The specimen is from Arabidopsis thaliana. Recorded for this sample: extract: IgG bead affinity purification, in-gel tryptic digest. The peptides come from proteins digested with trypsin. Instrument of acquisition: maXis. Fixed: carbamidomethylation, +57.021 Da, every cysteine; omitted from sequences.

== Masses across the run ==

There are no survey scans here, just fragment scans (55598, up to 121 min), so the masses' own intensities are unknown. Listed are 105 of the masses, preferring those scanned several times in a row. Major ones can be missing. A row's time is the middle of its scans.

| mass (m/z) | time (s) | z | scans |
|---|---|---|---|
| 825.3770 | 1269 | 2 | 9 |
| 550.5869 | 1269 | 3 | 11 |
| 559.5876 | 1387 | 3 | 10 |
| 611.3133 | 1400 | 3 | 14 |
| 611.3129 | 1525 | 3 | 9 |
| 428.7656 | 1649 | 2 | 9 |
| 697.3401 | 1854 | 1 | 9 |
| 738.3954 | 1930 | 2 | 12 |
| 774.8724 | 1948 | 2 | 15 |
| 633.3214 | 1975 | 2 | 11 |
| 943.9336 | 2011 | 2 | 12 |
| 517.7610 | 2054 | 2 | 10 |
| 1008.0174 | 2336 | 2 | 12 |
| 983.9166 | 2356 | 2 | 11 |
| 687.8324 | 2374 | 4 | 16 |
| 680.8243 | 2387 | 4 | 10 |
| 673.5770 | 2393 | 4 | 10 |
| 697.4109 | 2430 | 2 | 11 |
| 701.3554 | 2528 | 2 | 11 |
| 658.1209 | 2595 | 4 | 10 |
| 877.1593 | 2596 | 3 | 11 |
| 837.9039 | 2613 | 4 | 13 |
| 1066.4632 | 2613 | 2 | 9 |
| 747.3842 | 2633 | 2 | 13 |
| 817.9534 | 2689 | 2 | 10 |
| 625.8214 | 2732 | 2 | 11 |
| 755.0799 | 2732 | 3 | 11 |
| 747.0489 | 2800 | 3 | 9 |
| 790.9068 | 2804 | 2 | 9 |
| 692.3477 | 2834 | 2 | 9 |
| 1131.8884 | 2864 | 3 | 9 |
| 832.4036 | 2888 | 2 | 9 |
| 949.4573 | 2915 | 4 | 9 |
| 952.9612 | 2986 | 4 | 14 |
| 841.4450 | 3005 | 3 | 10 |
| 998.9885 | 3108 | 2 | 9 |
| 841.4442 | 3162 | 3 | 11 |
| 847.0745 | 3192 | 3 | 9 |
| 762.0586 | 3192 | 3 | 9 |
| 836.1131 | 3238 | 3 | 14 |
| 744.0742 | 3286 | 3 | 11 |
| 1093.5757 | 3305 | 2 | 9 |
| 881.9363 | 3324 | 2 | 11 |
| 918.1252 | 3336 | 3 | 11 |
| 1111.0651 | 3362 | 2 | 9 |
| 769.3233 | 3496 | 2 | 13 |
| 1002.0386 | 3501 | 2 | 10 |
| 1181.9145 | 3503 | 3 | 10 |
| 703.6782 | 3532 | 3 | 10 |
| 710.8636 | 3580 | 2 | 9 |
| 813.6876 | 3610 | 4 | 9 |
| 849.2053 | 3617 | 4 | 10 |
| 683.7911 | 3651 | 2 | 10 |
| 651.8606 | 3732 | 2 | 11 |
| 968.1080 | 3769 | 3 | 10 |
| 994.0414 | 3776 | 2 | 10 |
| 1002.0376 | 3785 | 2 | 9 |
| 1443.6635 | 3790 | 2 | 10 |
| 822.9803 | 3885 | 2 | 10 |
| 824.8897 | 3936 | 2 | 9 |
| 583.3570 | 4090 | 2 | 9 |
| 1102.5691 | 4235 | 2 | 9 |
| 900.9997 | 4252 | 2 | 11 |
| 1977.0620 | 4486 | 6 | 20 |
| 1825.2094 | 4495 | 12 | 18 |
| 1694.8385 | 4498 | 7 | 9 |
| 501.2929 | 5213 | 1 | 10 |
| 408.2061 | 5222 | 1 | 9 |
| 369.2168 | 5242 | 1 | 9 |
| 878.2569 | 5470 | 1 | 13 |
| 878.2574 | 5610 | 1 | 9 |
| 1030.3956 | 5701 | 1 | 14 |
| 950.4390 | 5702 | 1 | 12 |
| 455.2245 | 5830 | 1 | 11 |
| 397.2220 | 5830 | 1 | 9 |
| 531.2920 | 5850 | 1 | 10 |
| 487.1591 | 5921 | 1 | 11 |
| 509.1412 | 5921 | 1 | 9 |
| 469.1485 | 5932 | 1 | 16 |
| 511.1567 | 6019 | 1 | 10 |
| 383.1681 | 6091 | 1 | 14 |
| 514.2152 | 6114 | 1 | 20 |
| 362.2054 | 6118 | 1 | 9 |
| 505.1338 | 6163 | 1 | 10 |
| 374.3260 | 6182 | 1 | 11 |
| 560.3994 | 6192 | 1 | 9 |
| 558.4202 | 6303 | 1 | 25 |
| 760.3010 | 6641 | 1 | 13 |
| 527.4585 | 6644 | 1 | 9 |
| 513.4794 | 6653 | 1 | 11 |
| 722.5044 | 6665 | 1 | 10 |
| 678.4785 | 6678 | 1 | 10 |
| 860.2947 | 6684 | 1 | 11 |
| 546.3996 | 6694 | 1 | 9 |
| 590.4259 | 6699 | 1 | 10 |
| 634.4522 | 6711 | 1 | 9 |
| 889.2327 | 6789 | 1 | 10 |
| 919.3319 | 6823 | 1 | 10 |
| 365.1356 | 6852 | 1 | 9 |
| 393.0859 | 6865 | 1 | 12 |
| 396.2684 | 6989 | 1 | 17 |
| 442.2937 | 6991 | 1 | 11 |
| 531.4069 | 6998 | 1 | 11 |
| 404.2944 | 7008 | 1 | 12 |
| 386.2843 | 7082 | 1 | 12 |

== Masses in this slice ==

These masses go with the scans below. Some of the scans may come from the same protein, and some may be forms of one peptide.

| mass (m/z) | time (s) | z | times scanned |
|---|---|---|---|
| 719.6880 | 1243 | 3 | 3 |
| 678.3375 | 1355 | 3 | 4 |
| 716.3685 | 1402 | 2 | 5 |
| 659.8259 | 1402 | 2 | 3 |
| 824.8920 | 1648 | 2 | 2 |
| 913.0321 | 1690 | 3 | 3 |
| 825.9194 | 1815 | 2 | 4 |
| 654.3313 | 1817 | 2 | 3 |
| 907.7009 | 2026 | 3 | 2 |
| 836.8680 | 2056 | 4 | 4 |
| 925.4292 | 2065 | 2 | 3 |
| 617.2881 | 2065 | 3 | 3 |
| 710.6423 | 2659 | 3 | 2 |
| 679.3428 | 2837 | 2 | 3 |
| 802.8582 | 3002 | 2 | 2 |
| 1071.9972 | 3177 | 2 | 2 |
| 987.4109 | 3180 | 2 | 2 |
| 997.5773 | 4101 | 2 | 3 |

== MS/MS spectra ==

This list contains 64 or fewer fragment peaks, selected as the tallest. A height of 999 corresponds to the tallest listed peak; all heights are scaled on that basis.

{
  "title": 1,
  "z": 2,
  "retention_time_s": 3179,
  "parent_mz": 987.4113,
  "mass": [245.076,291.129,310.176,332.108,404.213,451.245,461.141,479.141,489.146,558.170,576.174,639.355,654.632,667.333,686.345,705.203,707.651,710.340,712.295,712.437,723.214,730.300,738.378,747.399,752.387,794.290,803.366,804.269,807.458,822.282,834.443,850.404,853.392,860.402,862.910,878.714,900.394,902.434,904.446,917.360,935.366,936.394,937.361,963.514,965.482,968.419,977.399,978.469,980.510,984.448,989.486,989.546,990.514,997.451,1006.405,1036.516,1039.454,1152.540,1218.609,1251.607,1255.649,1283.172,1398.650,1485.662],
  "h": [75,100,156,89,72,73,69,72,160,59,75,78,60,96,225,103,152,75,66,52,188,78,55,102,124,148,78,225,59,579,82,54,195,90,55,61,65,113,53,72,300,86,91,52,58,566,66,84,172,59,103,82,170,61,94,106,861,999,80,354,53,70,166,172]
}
Candidate peptides:
1. DEDESM(ox)VLADDAEDLYK | high, 99%
From: SART-1 family protein DOT2 (DOT2, Q9LFE0)
What each peak is: 245.076 is b2; 310.176 is y2; 332.108 is a3; 479.141 is internal DESM(ox); 489.146 is b4; 558.170 is b5-H2O; 576.174 is b5; 667.333 is y5; 705.203 is b6-H2O; 723.214 is b6; 794.290 is a7; 804.269 is b7-H2O; 822.282 is b7; 853.392 is y7; 917.360 is b8-H2O; 935.366 is b8; 968.419 is y8; 1006.405 is b9; 1039.454 is y9; 1152.540 is y10; 1251.607 is y11; 1398.650 is y12; 1485.662 is y13

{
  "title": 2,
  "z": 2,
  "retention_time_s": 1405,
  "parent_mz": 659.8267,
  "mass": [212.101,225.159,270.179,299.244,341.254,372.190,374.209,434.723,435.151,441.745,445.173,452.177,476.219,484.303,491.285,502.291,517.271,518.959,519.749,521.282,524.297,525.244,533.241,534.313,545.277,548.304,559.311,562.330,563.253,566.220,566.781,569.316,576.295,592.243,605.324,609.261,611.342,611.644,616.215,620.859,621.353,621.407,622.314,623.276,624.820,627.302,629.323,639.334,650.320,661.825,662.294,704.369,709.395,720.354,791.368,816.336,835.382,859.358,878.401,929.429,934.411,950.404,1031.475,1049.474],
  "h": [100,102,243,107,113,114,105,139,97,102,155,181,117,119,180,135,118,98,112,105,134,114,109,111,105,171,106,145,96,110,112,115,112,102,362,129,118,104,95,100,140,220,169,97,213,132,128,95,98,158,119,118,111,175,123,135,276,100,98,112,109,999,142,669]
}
Candidate peptides:
1. VGIVDDDGGKESK | high, 99%
From: SART-1 family protein DOT2 (DOT2, Q9LFE0)
What each peak is: 270.179 is b3; 372.190 is internal GGKE; 491.285 is y4; 525.244 is y10 2+; 548.304 is y5; 605.324 is y6; 720.354 is y7; 835.382 is y8; 950.404 is y9; 1031.475 is y10-H2O; 1049.474 is y10

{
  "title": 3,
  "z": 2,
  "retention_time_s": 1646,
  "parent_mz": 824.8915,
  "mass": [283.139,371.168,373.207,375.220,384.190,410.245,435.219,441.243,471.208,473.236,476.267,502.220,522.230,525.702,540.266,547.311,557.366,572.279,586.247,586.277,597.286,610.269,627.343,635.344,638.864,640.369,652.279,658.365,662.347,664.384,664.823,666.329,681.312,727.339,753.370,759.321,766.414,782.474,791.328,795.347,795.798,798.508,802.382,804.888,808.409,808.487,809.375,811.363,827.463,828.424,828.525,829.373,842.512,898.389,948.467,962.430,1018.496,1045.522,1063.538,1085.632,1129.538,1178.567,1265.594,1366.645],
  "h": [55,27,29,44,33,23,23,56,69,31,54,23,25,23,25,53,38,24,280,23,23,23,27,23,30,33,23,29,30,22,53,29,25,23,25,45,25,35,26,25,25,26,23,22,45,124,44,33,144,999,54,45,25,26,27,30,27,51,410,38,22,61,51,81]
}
Candidate peptides:
1. PGQTSDPQSGFATVEK | high, 99%
From: SART-1 family protein DOT2 (DOT2, Q9LFE0)
What each peak is: 283.139 is b3; 375.220 is y3; 384.190 is b4; 476.267 is y4; 547.311 is y5; 586.247 is b6; 811.363 is b8; 898.389 is b9; 948.467 is y9-H2O; 1045.522 is y10-H2O; 1063.538 is y10; 1178.567 is y11; 1265.594 is y12; 1366.645 is y13

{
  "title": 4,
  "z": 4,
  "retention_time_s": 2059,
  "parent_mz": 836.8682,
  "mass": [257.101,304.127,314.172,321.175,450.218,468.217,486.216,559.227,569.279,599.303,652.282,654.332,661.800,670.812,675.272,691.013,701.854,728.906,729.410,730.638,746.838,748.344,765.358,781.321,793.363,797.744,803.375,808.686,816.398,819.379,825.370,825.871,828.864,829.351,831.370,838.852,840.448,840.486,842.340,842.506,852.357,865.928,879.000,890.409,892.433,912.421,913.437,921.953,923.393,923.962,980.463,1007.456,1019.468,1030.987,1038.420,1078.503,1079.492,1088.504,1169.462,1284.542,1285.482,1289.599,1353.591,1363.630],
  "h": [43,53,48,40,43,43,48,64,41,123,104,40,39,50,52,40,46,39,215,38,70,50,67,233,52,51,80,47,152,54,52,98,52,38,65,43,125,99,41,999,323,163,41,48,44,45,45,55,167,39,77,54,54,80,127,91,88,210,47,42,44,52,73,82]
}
Candidate peptides:
1. APVEVKEEHPDGLTEVNDTDMDAAEDSSDTK | fairly high, 90%
From: SART-1 family protein DOT2 (DOT2, Q9LFE0)
What each peak is: 450.218 is y4; 652.282 is y6; 781.321 is y7; 816.398 is b15 2+; 852.357 is y8; 865.928 is b16 2+; 923.393 is y9; 980.463 is b18 2+; 1030.987 is b19 2+; 1038.420 is y10; 1079.492 is b20-H2O 2+; 1088.504 is b20 2+; 1169.462 is y11

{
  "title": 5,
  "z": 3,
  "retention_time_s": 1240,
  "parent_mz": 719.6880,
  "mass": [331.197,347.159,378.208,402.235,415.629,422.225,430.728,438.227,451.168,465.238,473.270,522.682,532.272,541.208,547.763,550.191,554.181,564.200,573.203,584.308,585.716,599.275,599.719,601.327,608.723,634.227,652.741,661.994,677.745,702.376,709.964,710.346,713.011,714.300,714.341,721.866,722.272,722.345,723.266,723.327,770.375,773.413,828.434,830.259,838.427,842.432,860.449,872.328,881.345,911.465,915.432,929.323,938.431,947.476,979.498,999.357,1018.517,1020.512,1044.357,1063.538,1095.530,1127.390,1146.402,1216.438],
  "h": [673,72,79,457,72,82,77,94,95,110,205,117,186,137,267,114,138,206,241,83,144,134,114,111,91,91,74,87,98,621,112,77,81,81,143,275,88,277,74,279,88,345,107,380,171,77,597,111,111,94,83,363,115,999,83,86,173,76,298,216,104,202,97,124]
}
Candidate peptides:
1. SGHVKPGQTSDPQSGFATVEK | low, 55%
From: SART-1 family protein DOT2 (DOT2, Q9LFE0), if the peptide is right
What each peak is: 532.272 is y10 2+; 547.763 is b11 2+; 838.427 is y8; 979.498 is b10; 1063.538 is y10

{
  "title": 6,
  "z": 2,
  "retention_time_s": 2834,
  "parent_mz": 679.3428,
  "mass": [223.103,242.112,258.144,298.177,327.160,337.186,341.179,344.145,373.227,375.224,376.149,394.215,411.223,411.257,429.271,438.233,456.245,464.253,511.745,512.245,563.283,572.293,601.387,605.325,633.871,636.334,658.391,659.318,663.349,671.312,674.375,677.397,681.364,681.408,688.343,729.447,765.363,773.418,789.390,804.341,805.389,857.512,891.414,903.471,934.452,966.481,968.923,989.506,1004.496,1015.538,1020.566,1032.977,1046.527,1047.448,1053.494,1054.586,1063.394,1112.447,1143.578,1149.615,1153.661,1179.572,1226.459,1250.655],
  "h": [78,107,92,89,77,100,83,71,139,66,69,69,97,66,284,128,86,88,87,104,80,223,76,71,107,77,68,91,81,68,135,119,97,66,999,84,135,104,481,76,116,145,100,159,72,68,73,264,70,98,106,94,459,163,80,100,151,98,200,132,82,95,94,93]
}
Candidate peptides:
1. DVPGSLTPMLGDR | fairly high, 90%
From: SART-1 family protein DOT2 (DOT2, Q9LFE0)
What each peak is: 242.112 is internal PGS; 258.144 is internal GSL; 341.179 is internal VPGS; 456.245 is internal PGSLT; 563.283 is y11-H2O 2+; 572.293 is y11 2+; 671.312 is y6-NH3; 688.343 is y6; 789.390 is y7; 989.506 is y9; 1046.527 is y10; 1143.578 is y11

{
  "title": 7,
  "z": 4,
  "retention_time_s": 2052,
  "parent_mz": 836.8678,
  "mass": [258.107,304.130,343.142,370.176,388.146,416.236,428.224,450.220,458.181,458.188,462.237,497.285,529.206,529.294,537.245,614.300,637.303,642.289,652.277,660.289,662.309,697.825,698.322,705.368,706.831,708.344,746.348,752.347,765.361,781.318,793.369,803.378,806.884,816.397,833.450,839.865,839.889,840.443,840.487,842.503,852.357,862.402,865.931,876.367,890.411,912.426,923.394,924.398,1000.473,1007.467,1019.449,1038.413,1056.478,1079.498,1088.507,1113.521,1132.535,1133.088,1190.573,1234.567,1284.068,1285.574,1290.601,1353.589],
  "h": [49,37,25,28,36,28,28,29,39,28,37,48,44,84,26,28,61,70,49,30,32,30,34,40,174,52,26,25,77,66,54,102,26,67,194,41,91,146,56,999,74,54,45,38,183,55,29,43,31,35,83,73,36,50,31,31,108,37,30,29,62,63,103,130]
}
Same precursor as scan 4 and at about the same time. Shared peaks include scan 4's b16 2+, b20 2+, y4, y6, y7, y8, y9 and y10.
Candidate peptides:
1. APVEVKEEHPDGLTEVNDTDMDAAEDSSDTK | fairly high, 90%
From: SART-1 family protein DOT2 (DOT2, Q9LFE0)
What each peak is: 450.220 is y4; 537.245 is y5; 652.277 is y6; 781.318 is y7; 816.397 is b15 2+; 852.357 is y8; 865.931 is b16 2+; 923.394 is y9; 1038.413 is y10; 1079.498 is b20-H2O 2+; 1088.507 is b20 2+

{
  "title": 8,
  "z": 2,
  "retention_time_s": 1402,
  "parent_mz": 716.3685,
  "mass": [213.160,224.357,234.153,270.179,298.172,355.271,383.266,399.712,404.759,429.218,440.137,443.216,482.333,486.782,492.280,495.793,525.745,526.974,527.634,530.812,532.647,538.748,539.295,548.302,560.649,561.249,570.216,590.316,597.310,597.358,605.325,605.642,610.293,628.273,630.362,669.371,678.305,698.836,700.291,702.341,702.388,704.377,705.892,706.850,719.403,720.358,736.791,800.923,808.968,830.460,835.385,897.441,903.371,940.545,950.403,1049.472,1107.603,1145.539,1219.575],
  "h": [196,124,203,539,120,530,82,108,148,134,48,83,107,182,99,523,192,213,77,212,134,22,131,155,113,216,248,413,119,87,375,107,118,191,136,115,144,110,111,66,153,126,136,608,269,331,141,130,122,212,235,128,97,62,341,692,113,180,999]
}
Against scan 2, this peptide measures about 113.08 Da heavier. Shared peaks include that scan's y5, y6, y7, y8, y9 and y10. Moved by the same mass: that scan's b3 to 383.266 (b4 here).
Candidate peptides:
1. LVGIVDDDGGKESK | high, 99%
From: SART-1 family protein DOT2 (DOT2, Q9LFE0)
What each peak is: 213.160 is b2; 270.179 is b3; 355.271 is a4; 383.266 is b4; 443.216 is internal IVDD; 482.333 is b5; 548.302 is y5; 597.358 is b6; 605.325 is y6; 610.293 is y12 2+; 702.341 is y7-H2O; 720.358 is y7; 835.385 is y8; 950.403 is y9; 1049.472 is y10; 1145.539 is y11-NH3; 1219.575 is y12

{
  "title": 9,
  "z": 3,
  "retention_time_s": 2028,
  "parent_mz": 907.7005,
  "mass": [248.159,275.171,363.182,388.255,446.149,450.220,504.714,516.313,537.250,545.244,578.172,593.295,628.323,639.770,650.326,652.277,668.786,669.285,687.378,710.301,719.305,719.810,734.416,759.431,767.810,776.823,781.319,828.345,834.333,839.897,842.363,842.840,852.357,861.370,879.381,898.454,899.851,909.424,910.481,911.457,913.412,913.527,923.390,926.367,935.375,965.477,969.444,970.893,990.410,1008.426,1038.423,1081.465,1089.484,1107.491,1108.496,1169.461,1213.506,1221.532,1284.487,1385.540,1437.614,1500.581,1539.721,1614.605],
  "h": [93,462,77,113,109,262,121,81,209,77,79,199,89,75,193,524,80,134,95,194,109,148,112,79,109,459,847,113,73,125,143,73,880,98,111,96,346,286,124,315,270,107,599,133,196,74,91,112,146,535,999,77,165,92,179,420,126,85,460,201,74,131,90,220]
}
Compared with scan 7, the neutral mass is about 623.36 Da lighter. Recurring here: scan 7's y4, y5, y6, y7, y8, y9 and y10. Shifted by that mass, divided by the ion's charge: scan 7's b15 2+ to 504.714 (b9 2+ here), b20 2+ to 776.823 (b14 2+ here).
Candidate peptides:
1. EEHPDGLTEVNDTDMDAAEDSSDTK | high, 99%
From: SART-1 family protein DOT2 (DOT2, Q9LFE0)
What each peak is: 248.159 is y2; 363.182 is y3; 446.149 is internal NDTD; 450.220 is y4; 504.714 is b9 2+; 537.250 is y5; 545.244 is b10-H2O 2+; 652.277 is y6; 668.786 is b12 2+; 710.301 is b13-H2O 2+; 719.305 is b13 2+; 719.810 is b13 2+ iso1; 767.810 is b14-H2O 2+; 776.823 is b14 2+; 781.319 is y7; 852.357 is y8; 861.370 is b8-H2O; 879.381 is b8; 899.851 is b16 2+; 923.390 is y9; 926.367 is b17-H2O 2+; 935.375 is b17 2+; 970.893 is b18 2+; 990.410 is b9-H2O; 1008.426 is b9; 1038.423 is y10; 1089.484 is b10-H2O; 1107.491 is b10; 1169.461 is y11; 1221.532 is b11; 1284.487 is y12; 1385.540 is y13; 1437.614 is b13; 1614.605 is y15

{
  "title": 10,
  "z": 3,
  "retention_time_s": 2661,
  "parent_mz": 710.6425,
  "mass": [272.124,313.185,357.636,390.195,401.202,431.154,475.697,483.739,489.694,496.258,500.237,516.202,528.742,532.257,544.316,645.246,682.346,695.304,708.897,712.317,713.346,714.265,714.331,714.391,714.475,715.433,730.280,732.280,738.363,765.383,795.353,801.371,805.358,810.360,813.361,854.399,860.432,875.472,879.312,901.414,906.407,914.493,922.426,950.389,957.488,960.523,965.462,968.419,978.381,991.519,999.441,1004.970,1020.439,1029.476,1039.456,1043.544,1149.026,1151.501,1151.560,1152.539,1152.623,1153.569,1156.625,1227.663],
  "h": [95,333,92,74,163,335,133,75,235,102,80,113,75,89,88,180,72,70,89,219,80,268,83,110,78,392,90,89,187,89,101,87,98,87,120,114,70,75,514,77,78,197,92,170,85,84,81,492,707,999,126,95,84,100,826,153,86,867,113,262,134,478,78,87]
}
Against scan 1, this peptide measures about 156.10 Da heavier. Shared peaks include scan 1's y8, y9 and y10. Moved by the same mass: that scan's b4 to 645.246 (b5 here), b5 to 732.280 (b6 here), b6 to 879.312 (b7 here), b7 to 978.381 (b8 here).
Candidate peptides:
1. RDEDESM(ox)VLADDAEDLYK | fairly high, 90%
From: SART-1 family protein DOT2 (DOT2, Q9LFE0)
What each peak is: 357.636 is b6-H2O 2+; 431.154 is b7-H2O 2+; 489.694 is b8 2+; 516.202 is b4; 645.246 is b5; 714.265 is b6-H2O; 732.280 is b6; 738.363 is y6; 879.312 is b7; 950.389 is a8; 968.419 is y8; 978.381 is b8; 1039.456 is y9; 1152.539 is y10

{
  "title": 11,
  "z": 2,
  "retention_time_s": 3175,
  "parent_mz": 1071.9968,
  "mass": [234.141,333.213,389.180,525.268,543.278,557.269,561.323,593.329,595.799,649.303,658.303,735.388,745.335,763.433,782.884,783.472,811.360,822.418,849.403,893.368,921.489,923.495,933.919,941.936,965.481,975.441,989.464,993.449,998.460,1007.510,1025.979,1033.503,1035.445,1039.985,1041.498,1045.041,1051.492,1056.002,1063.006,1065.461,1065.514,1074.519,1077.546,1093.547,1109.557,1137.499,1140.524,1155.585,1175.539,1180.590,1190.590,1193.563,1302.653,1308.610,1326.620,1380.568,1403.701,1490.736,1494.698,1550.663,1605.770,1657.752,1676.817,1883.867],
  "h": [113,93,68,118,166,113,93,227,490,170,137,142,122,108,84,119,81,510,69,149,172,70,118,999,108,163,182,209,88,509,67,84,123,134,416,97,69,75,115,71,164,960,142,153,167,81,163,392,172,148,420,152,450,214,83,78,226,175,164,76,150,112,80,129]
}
Candidate peptides:
1. M(ox)LPQYDEAATDEGIFLDAK | fairly high, 90%
From: SART-1 family protein DOT2 (DOT2, Q9LFE0)
What each peak is: 389.180 is internal PQY; 593.329 is y5; 649.303 is b5; 763.433 is y7; 893.368 is b7; 941.936 is y17 2+; 989.464 is y18-H2O 2+; 1007.510 is y9; 1035.445 is b9; 1063.006 is precursor-H2O 2+; 1380.568 is b12; 1494.698 is y14; 1550.663 is b14; 1657.752 is y15

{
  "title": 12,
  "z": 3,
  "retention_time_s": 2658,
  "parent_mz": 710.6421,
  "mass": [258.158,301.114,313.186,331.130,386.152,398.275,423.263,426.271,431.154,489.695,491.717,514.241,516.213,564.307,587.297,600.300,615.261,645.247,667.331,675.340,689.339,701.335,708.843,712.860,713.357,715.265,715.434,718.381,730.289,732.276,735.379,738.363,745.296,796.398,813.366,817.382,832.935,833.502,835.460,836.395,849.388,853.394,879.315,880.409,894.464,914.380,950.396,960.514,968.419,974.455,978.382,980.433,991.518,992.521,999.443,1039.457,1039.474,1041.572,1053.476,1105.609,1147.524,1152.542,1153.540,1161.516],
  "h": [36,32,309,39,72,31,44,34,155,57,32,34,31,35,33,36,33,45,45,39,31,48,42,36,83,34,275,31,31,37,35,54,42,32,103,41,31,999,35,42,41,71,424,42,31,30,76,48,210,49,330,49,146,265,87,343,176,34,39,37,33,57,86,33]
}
The same precursor as scan 10 and at about the same time. Shared peaks include scan 10's b6, b7, b8, b8 2+, y6, y8, y9 and y10.
Candidate peptides:
1. RDEDESM(ox)VLADDAEDLYK | high, 99%
From: SART-1 family protein DOT2 (DOT2, Q9LFE0)
What each peak is: 423.263 is y3; 431.154 is b7-H2O 2+; 489.695 is b8 2+; 645.247 is b5; 667.331 is y5; 732.276 is b6; 738.363 is y6; 853.394 is y7; 879.315 is b7; 914.380 is b8-CH4SO; 968.419 is y8; 978.382 is b8; 1039.457 is y9; 1152.542 is y10

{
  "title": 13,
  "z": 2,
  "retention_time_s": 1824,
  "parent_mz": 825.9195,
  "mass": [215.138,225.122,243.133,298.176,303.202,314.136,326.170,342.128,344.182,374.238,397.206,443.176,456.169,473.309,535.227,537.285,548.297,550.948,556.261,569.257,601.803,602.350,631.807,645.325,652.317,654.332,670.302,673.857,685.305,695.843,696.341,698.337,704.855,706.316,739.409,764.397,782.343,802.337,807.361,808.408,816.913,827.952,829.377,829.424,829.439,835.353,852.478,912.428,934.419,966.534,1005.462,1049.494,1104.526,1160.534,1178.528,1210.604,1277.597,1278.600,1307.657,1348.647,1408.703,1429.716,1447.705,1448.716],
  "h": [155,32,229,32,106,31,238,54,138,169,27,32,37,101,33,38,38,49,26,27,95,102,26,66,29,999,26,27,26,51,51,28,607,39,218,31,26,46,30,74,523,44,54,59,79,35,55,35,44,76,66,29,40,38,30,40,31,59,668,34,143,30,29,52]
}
Candidate peptides:
1. EITPDENIHEVAVGK | high, 99%
From: SART-1 family protein DOT2 (DOT2, Q9LFE0)
What each peak is: 215.138 is a2; 225.122 is b2-H2O; 243.133 is b2; 303.202 is y3; 314.136 is internal TPD; 326.170 is b3-H2O; 342.128 is internal PDE; 344.182 is b3; 374.238 is y4; 443.176 is internal TPDE; 456.169 is internal PDEN; 473.309 is y5; 548.297 is y10 2+; 556.261 is b5; 569.257 is internal PDENI; 602.350 is y6; 645.325 is y12-H2O 2+; 654.332 is y12 2+; 685.305 is b6; 695.843 is y13-H2O 2+; 696.341 is y13-NH3 2+; 704.855 is y13 2+; 706.316 is internal PDENIH; 739.409 is y7; 816.913 is precursor-H2O 2+; 912.428 is b8; 966.534 is y9; 1049.494 is b9; 1160.534 is b10-H2O; 1178.528 is b10; 1210.604 is y11; 1277.597 is b11; 1307.657 is y12; 1348.647 is b12; 1408.703 is y13; 1447.705 is b13

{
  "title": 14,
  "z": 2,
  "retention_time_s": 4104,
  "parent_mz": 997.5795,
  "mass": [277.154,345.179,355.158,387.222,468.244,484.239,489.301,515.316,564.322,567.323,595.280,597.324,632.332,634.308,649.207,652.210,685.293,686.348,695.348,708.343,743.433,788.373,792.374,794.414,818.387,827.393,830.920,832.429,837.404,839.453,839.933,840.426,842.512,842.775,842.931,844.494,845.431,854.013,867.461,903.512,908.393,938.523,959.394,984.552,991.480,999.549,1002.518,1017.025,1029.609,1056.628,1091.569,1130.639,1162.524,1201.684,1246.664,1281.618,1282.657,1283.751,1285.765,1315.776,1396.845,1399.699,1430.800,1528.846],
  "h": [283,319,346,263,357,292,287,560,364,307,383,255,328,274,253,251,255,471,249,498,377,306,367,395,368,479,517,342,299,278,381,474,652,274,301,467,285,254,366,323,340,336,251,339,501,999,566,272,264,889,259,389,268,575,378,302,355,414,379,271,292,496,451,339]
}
Candidate peptides:
1. ISSPNVLNITLVDLPGITK | fairly high, 90%
From: Dynamin-related protein 3A (DRP3A, Q8S944)
What each peak is: 515.316 is y5; 743.433 is y7; 842.512 is y8; 854.013 is y16 2+; 938.523 is b9; 1056.628 is y10; 1283.751 is y12; 1396.845 is y13

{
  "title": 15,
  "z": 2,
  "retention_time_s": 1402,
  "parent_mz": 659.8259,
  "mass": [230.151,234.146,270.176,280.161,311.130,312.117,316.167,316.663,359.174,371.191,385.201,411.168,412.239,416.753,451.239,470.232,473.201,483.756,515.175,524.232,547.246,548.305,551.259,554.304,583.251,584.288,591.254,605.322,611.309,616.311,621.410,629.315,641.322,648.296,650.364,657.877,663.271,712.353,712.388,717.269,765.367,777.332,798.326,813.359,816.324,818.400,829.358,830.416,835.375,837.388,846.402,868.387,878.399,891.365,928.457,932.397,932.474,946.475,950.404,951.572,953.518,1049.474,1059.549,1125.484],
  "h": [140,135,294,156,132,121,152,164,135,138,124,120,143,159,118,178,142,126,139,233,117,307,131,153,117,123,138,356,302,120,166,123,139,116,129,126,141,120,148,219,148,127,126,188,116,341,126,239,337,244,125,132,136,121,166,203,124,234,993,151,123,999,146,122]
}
Same precursor as scan 2 and at about the same time. Recurring here: scan 2's b3, y5, y6, y8, y9 and y10.
Candidate peptides:
1. VGIVDDDGGKESK | high, 99%
From: SART-1 family protein DOT2 (DOT2, Q9LFE0)
What each peak is: 234.146 is y2; 270.176 is b3; 470.232 is b10-NH3 2+; 548.305 is y5; 605.322 is y6; 835.375 is y8; 932.397 is y9-H2O; 950.404 is y9; 1049.474 is y10

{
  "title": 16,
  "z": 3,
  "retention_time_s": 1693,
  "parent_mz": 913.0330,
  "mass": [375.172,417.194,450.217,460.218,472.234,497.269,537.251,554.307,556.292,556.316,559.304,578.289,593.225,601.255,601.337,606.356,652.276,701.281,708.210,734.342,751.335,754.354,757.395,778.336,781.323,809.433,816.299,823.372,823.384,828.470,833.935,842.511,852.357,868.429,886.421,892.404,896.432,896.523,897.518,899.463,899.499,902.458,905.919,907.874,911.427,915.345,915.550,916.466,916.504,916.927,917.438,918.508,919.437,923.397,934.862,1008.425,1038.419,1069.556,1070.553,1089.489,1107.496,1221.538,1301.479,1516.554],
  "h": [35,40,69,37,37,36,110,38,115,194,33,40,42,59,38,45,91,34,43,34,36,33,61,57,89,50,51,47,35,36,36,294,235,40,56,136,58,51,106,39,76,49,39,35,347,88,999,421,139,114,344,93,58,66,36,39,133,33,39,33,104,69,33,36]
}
Relative to scan 9, this peptide measures about 16.00 Da heavier. Recurring here: scan 9's b11, y4, y5, y6, y7, y8, y9 and y10.
Candidate peptides:
1. EEHPDGLTEVNDTDM(ox)DAAEDSSDTK | high, 99%
From: SART-1 family protein DOT2 (DOT2, Q9LFE0)
What each peak is: 450.217 is y4; 537.251 is y5; 593.225 is y11 2+; 652.276 is y6; 778.336 is b7; 781.323 is y7; 852.357 is y8; 923.397 is y9; 934.862 is b17-NH3 2+; 1008.425 is b9; 1038.419 is y10; 1089.489 is b10-H2O; 1107.496 is b10; 1221.538 is b11; 1516.554 is y14

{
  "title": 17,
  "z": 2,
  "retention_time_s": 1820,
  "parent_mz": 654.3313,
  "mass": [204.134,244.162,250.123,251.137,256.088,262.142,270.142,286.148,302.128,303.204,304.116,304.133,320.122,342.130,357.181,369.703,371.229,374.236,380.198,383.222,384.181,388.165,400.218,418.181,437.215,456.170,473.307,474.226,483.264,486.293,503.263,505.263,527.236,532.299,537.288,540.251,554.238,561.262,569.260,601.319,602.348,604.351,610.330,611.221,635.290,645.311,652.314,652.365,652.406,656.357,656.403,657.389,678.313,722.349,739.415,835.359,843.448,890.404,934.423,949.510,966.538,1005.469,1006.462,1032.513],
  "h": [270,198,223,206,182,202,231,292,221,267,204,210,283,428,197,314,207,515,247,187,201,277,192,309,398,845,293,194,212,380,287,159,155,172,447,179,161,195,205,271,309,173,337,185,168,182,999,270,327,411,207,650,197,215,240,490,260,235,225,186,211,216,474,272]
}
Compared with scan 13, the neutral mass is about 343.18 Da lighter. The peaks in common include that scan's y3, y4, y5, y6, y7 and y9. Moved by the same mass: that scan's b6 to 342.130 (b3 here), b8 to 569.260 (b5 here), b10 to 835.359 (b7 here), b11 to 934.423 (b8 here), b12 to 1005.469 (b9 here).
Candidate peptides:
1. PDENIHEVAVGK | high, 99%
From: SART-1 family protein DOT2 (DOT2, Q9LFE0)
What each peak is: 204.134 is y2; 303.204 is y3; 342.130 is b3; 374.236 is y4; 418.181 is b7 2+; 437.215 is internal HEVA; 456.170 is b4; 473.307 is y5; 569.260 is b5; 602.348 is y6; 739.415 is y7; 835.359 is b7; 934.423 is b8; 949.510 is y9-NH3; 966.538 is y9; 1005.469 is b9

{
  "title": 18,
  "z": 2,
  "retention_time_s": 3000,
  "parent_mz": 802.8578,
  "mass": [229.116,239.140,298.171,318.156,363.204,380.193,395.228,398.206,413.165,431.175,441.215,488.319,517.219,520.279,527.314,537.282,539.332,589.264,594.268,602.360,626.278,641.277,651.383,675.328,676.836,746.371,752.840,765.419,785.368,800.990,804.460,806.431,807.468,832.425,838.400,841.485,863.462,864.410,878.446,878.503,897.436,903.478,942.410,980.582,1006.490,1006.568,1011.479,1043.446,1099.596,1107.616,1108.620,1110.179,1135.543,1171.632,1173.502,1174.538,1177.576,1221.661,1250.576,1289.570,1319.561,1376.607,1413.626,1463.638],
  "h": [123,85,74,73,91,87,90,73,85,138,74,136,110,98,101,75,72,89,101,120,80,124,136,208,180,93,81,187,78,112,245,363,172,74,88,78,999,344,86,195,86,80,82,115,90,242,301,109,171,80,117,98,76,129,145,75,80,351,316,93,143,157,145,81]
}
Candidate peptides:
1. (ac)-VSSDYFSQEEMLK | fairly high, 85%
From: SART-1 family protein DOT2 (DOT2, Q9LFE0)
What each peak is: 229.116 is b2; 380.193 is y6-H2O 2+; 413.165 is b4-H2O; 431.175 is b4; 520.279 is y4; 864.410 is y7; 1011.479 is y8; 1174.538 is y9; 1289.570 is y10; 1376.607 is y11; 1463.638 is y12

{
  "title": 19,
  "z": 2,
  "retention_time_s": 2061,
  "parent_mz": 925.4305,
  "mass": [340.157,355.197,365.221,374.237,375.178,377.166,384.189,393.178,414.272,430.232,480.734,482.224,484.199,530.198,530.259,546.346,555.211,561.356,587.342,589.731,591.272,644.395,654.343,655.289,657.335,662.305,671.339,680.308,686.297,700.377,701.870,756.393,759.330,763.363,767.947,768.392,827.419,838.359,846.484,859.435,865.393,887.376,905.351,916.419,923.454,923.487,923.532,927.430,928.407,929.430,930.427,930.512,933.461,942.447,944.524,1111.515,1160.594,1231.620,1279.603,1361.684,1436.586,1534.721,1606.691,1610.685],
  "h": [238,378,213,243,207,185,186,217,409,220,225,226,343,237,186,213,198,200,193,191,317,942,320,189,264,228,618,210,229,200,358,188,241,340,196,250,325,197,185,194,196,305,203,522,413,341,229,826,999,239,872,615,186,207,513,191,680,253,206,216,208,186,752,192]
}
Candidate peptides:
1. KPESEDVFMEEDVAPK | fairly high, 90%
From: SART-1 family protein DOT2 (DOT2, Q9LFE0)
What each peak is: 355.197 is b3; 414.272 is y4; 686.297 is b6; 759.330 is b13-H2O 2+; 916.419 is precursor-H2O 2+; 1436.586 is b12; 1606.691 is b14

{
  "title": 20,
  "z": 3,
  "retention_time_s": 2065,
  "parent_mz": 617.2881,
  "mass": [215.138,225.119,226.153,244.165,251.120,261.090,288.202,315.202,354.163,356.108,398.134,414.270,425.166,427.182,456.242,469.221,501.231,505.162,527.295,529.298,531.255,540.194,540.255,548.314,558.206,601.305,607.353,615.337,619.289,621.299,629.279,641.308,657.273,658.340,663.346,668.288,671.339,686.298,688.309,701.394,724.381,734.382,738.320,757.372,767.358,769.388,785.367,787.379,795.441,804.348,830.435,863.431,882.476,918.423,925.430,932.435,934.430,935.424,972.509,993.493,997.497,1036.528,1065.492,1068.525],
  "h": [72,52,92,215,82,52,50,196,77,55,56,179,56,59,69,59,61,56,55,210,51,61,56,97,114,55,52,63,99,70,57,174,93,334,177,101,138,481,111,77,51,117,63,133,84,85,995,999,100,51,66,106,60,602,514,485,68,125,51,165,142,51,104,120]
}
Candidate peptides:
1. KPESEDVFMEEDVAPK | high, 99%
From: SART-1 family protein DOT2 (DOT2, Q9LFE0)
What each peak is: 226.153 is b2; 244.165 is y2; 261.090 is internal ME; 315.202 is y3; 414.270 is y4; 505.162 is internal MEED; 529.298 is y5; 558.206 is internal PESED; 641.308 is y6-NH3; 657.273 is internal PESEDV; 658.340 is y6; 668.288 is b6-H2O; 686.298 is b6; 757.372 is a7; 767.358 is b7-H2O; 785.367 is b7; 787.379 is y7; 804.348 is y14-NH3 2+; 918.423 is y8; 925.430 is precursor 2+; 932.435 is b8; 1065.492 is y9

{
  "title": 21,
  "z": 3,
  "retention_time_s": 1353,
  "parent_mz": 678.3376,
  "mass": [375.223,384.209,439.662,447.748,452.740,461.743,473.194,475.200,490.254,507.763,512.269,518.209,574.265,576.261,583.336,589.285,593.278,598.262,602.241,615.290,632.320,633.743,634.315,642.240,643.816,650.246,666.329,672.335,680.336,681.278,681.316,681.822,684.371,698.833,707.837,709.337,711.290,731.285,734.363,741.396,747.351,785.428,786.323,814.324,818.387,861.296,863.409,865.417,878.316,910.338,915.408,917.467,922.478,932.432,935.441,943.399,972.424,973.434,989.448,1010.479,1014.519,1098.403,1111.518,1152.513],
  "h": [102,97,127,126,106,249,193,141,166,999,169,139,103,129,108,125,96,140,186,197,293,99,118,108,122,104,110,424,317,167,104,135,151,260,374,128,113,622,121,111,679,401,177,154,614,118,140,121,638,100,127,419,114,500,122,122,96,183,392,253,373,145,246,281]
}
Candidate peptides:
1. RIQGQTTHTFEDLNSSAK | high, 99%
From: SART-1 family protein DOT2 (DOT2, Q9LFE0)
What each peak is: 384.209 is b7-H2O 2+; 452.740 is b8-H2O 2+; 461.743 is b8 2+; 512.269 is b9 2+; 583.336 is b5; 672.335 is precursor-H2O 3+; 684.371 is b6; 698.833 is b12-H2O 2+; 707.837 is b12 2+; 734.363 is y7; 785.428 is b7; 818.387 is y15 2+; 863.409 is y8; 922.478 is b8; 935.441 is b17-NH3 2+; 1010.479 is y9; 1111.518 is y10
Probable co-eluting peptide: KDNDEEM(ox)YGNADEQLDK [z=3] - 375.223 is y3; 602.241 is b5; 632.320 is y5; 731.285 is b6; 747.351 is y6; 878.316 is b7; 932.432 is y8; 989.448 is y9; 1098.403 is b9; 1152.513 is y10

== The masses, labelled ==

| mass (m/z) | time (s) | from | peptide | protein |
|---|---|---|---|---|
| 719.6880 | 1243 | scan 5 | SGHVKPGQTSDPQSGFATVEK (uncertain) | DOT2, if the peptide is right |
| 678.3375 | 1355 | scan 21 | RIQGQTTHTFEDLNSSAK | DOT2 |
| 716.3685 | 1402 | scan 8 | LVGIVDDDGGKESK | DOT2 |
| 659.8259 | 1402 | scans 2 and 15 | VGIVDDDGGKESK | DOT2 |
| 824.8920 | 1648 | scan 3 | PGQTSDPQSGFATVEK | DOT2 |
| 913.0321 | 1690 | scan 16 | EEHPDGLTEVNDTDM(ox)DAAEDSSDTK | DOT2 |
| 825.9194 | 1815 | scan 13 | EITPDENIHEVAVGK | DOT2 |
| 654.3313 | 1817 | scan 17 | PDENIHEVAVGK | DOT2 |
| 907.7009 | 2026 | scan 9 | EEHPDGLTEVNDTDMDAAEDSSDTK | DOT2 |
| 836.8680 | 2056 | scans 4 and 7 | APVEVKEEHPDGLTEVNDTDMDAAEDSSDTK | DOT2 |
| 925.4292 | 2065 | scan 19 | KPESEDVFMEEDVAPK | DOT2 |
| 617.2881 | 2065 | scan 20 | KPESEDVFMEEDVAPK | DOT2 |
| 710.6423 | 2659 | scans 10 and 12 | RDEDESM(ox)VLADDAEDLYK | DOT2 |
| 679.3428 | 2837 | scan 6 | DVPGSLTPMLGDR | DOT2 |
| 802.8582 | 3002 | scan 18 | (ac)-VSSDYFSQEEMLK | DOT2 |
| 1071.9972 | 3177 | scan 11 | M(ox)LPQYDEAATDEGIFLDAK | DOT2 |
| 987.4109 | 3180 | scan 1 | DEDESM(ox)VLADDAEDLYK | DOT2 |
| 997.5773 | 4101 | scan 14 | ISSPNVLNITLVDLPGITK | DRP3A |

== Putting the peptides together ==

- Scans 1, 2, 3, 4, 6, 7, 8, 9, 10, 11, 12, 13, 15, 16, 17, 18, 19, 20 and 21: 14 peptides of SART-1 family protein DOT2 (DOT2, Q9LFE0). These scans cover residues 326-344, 361-391, 477-494, 564-625, 658-671 and 766-794 of its 820 residues. Scan 5 may belong here too.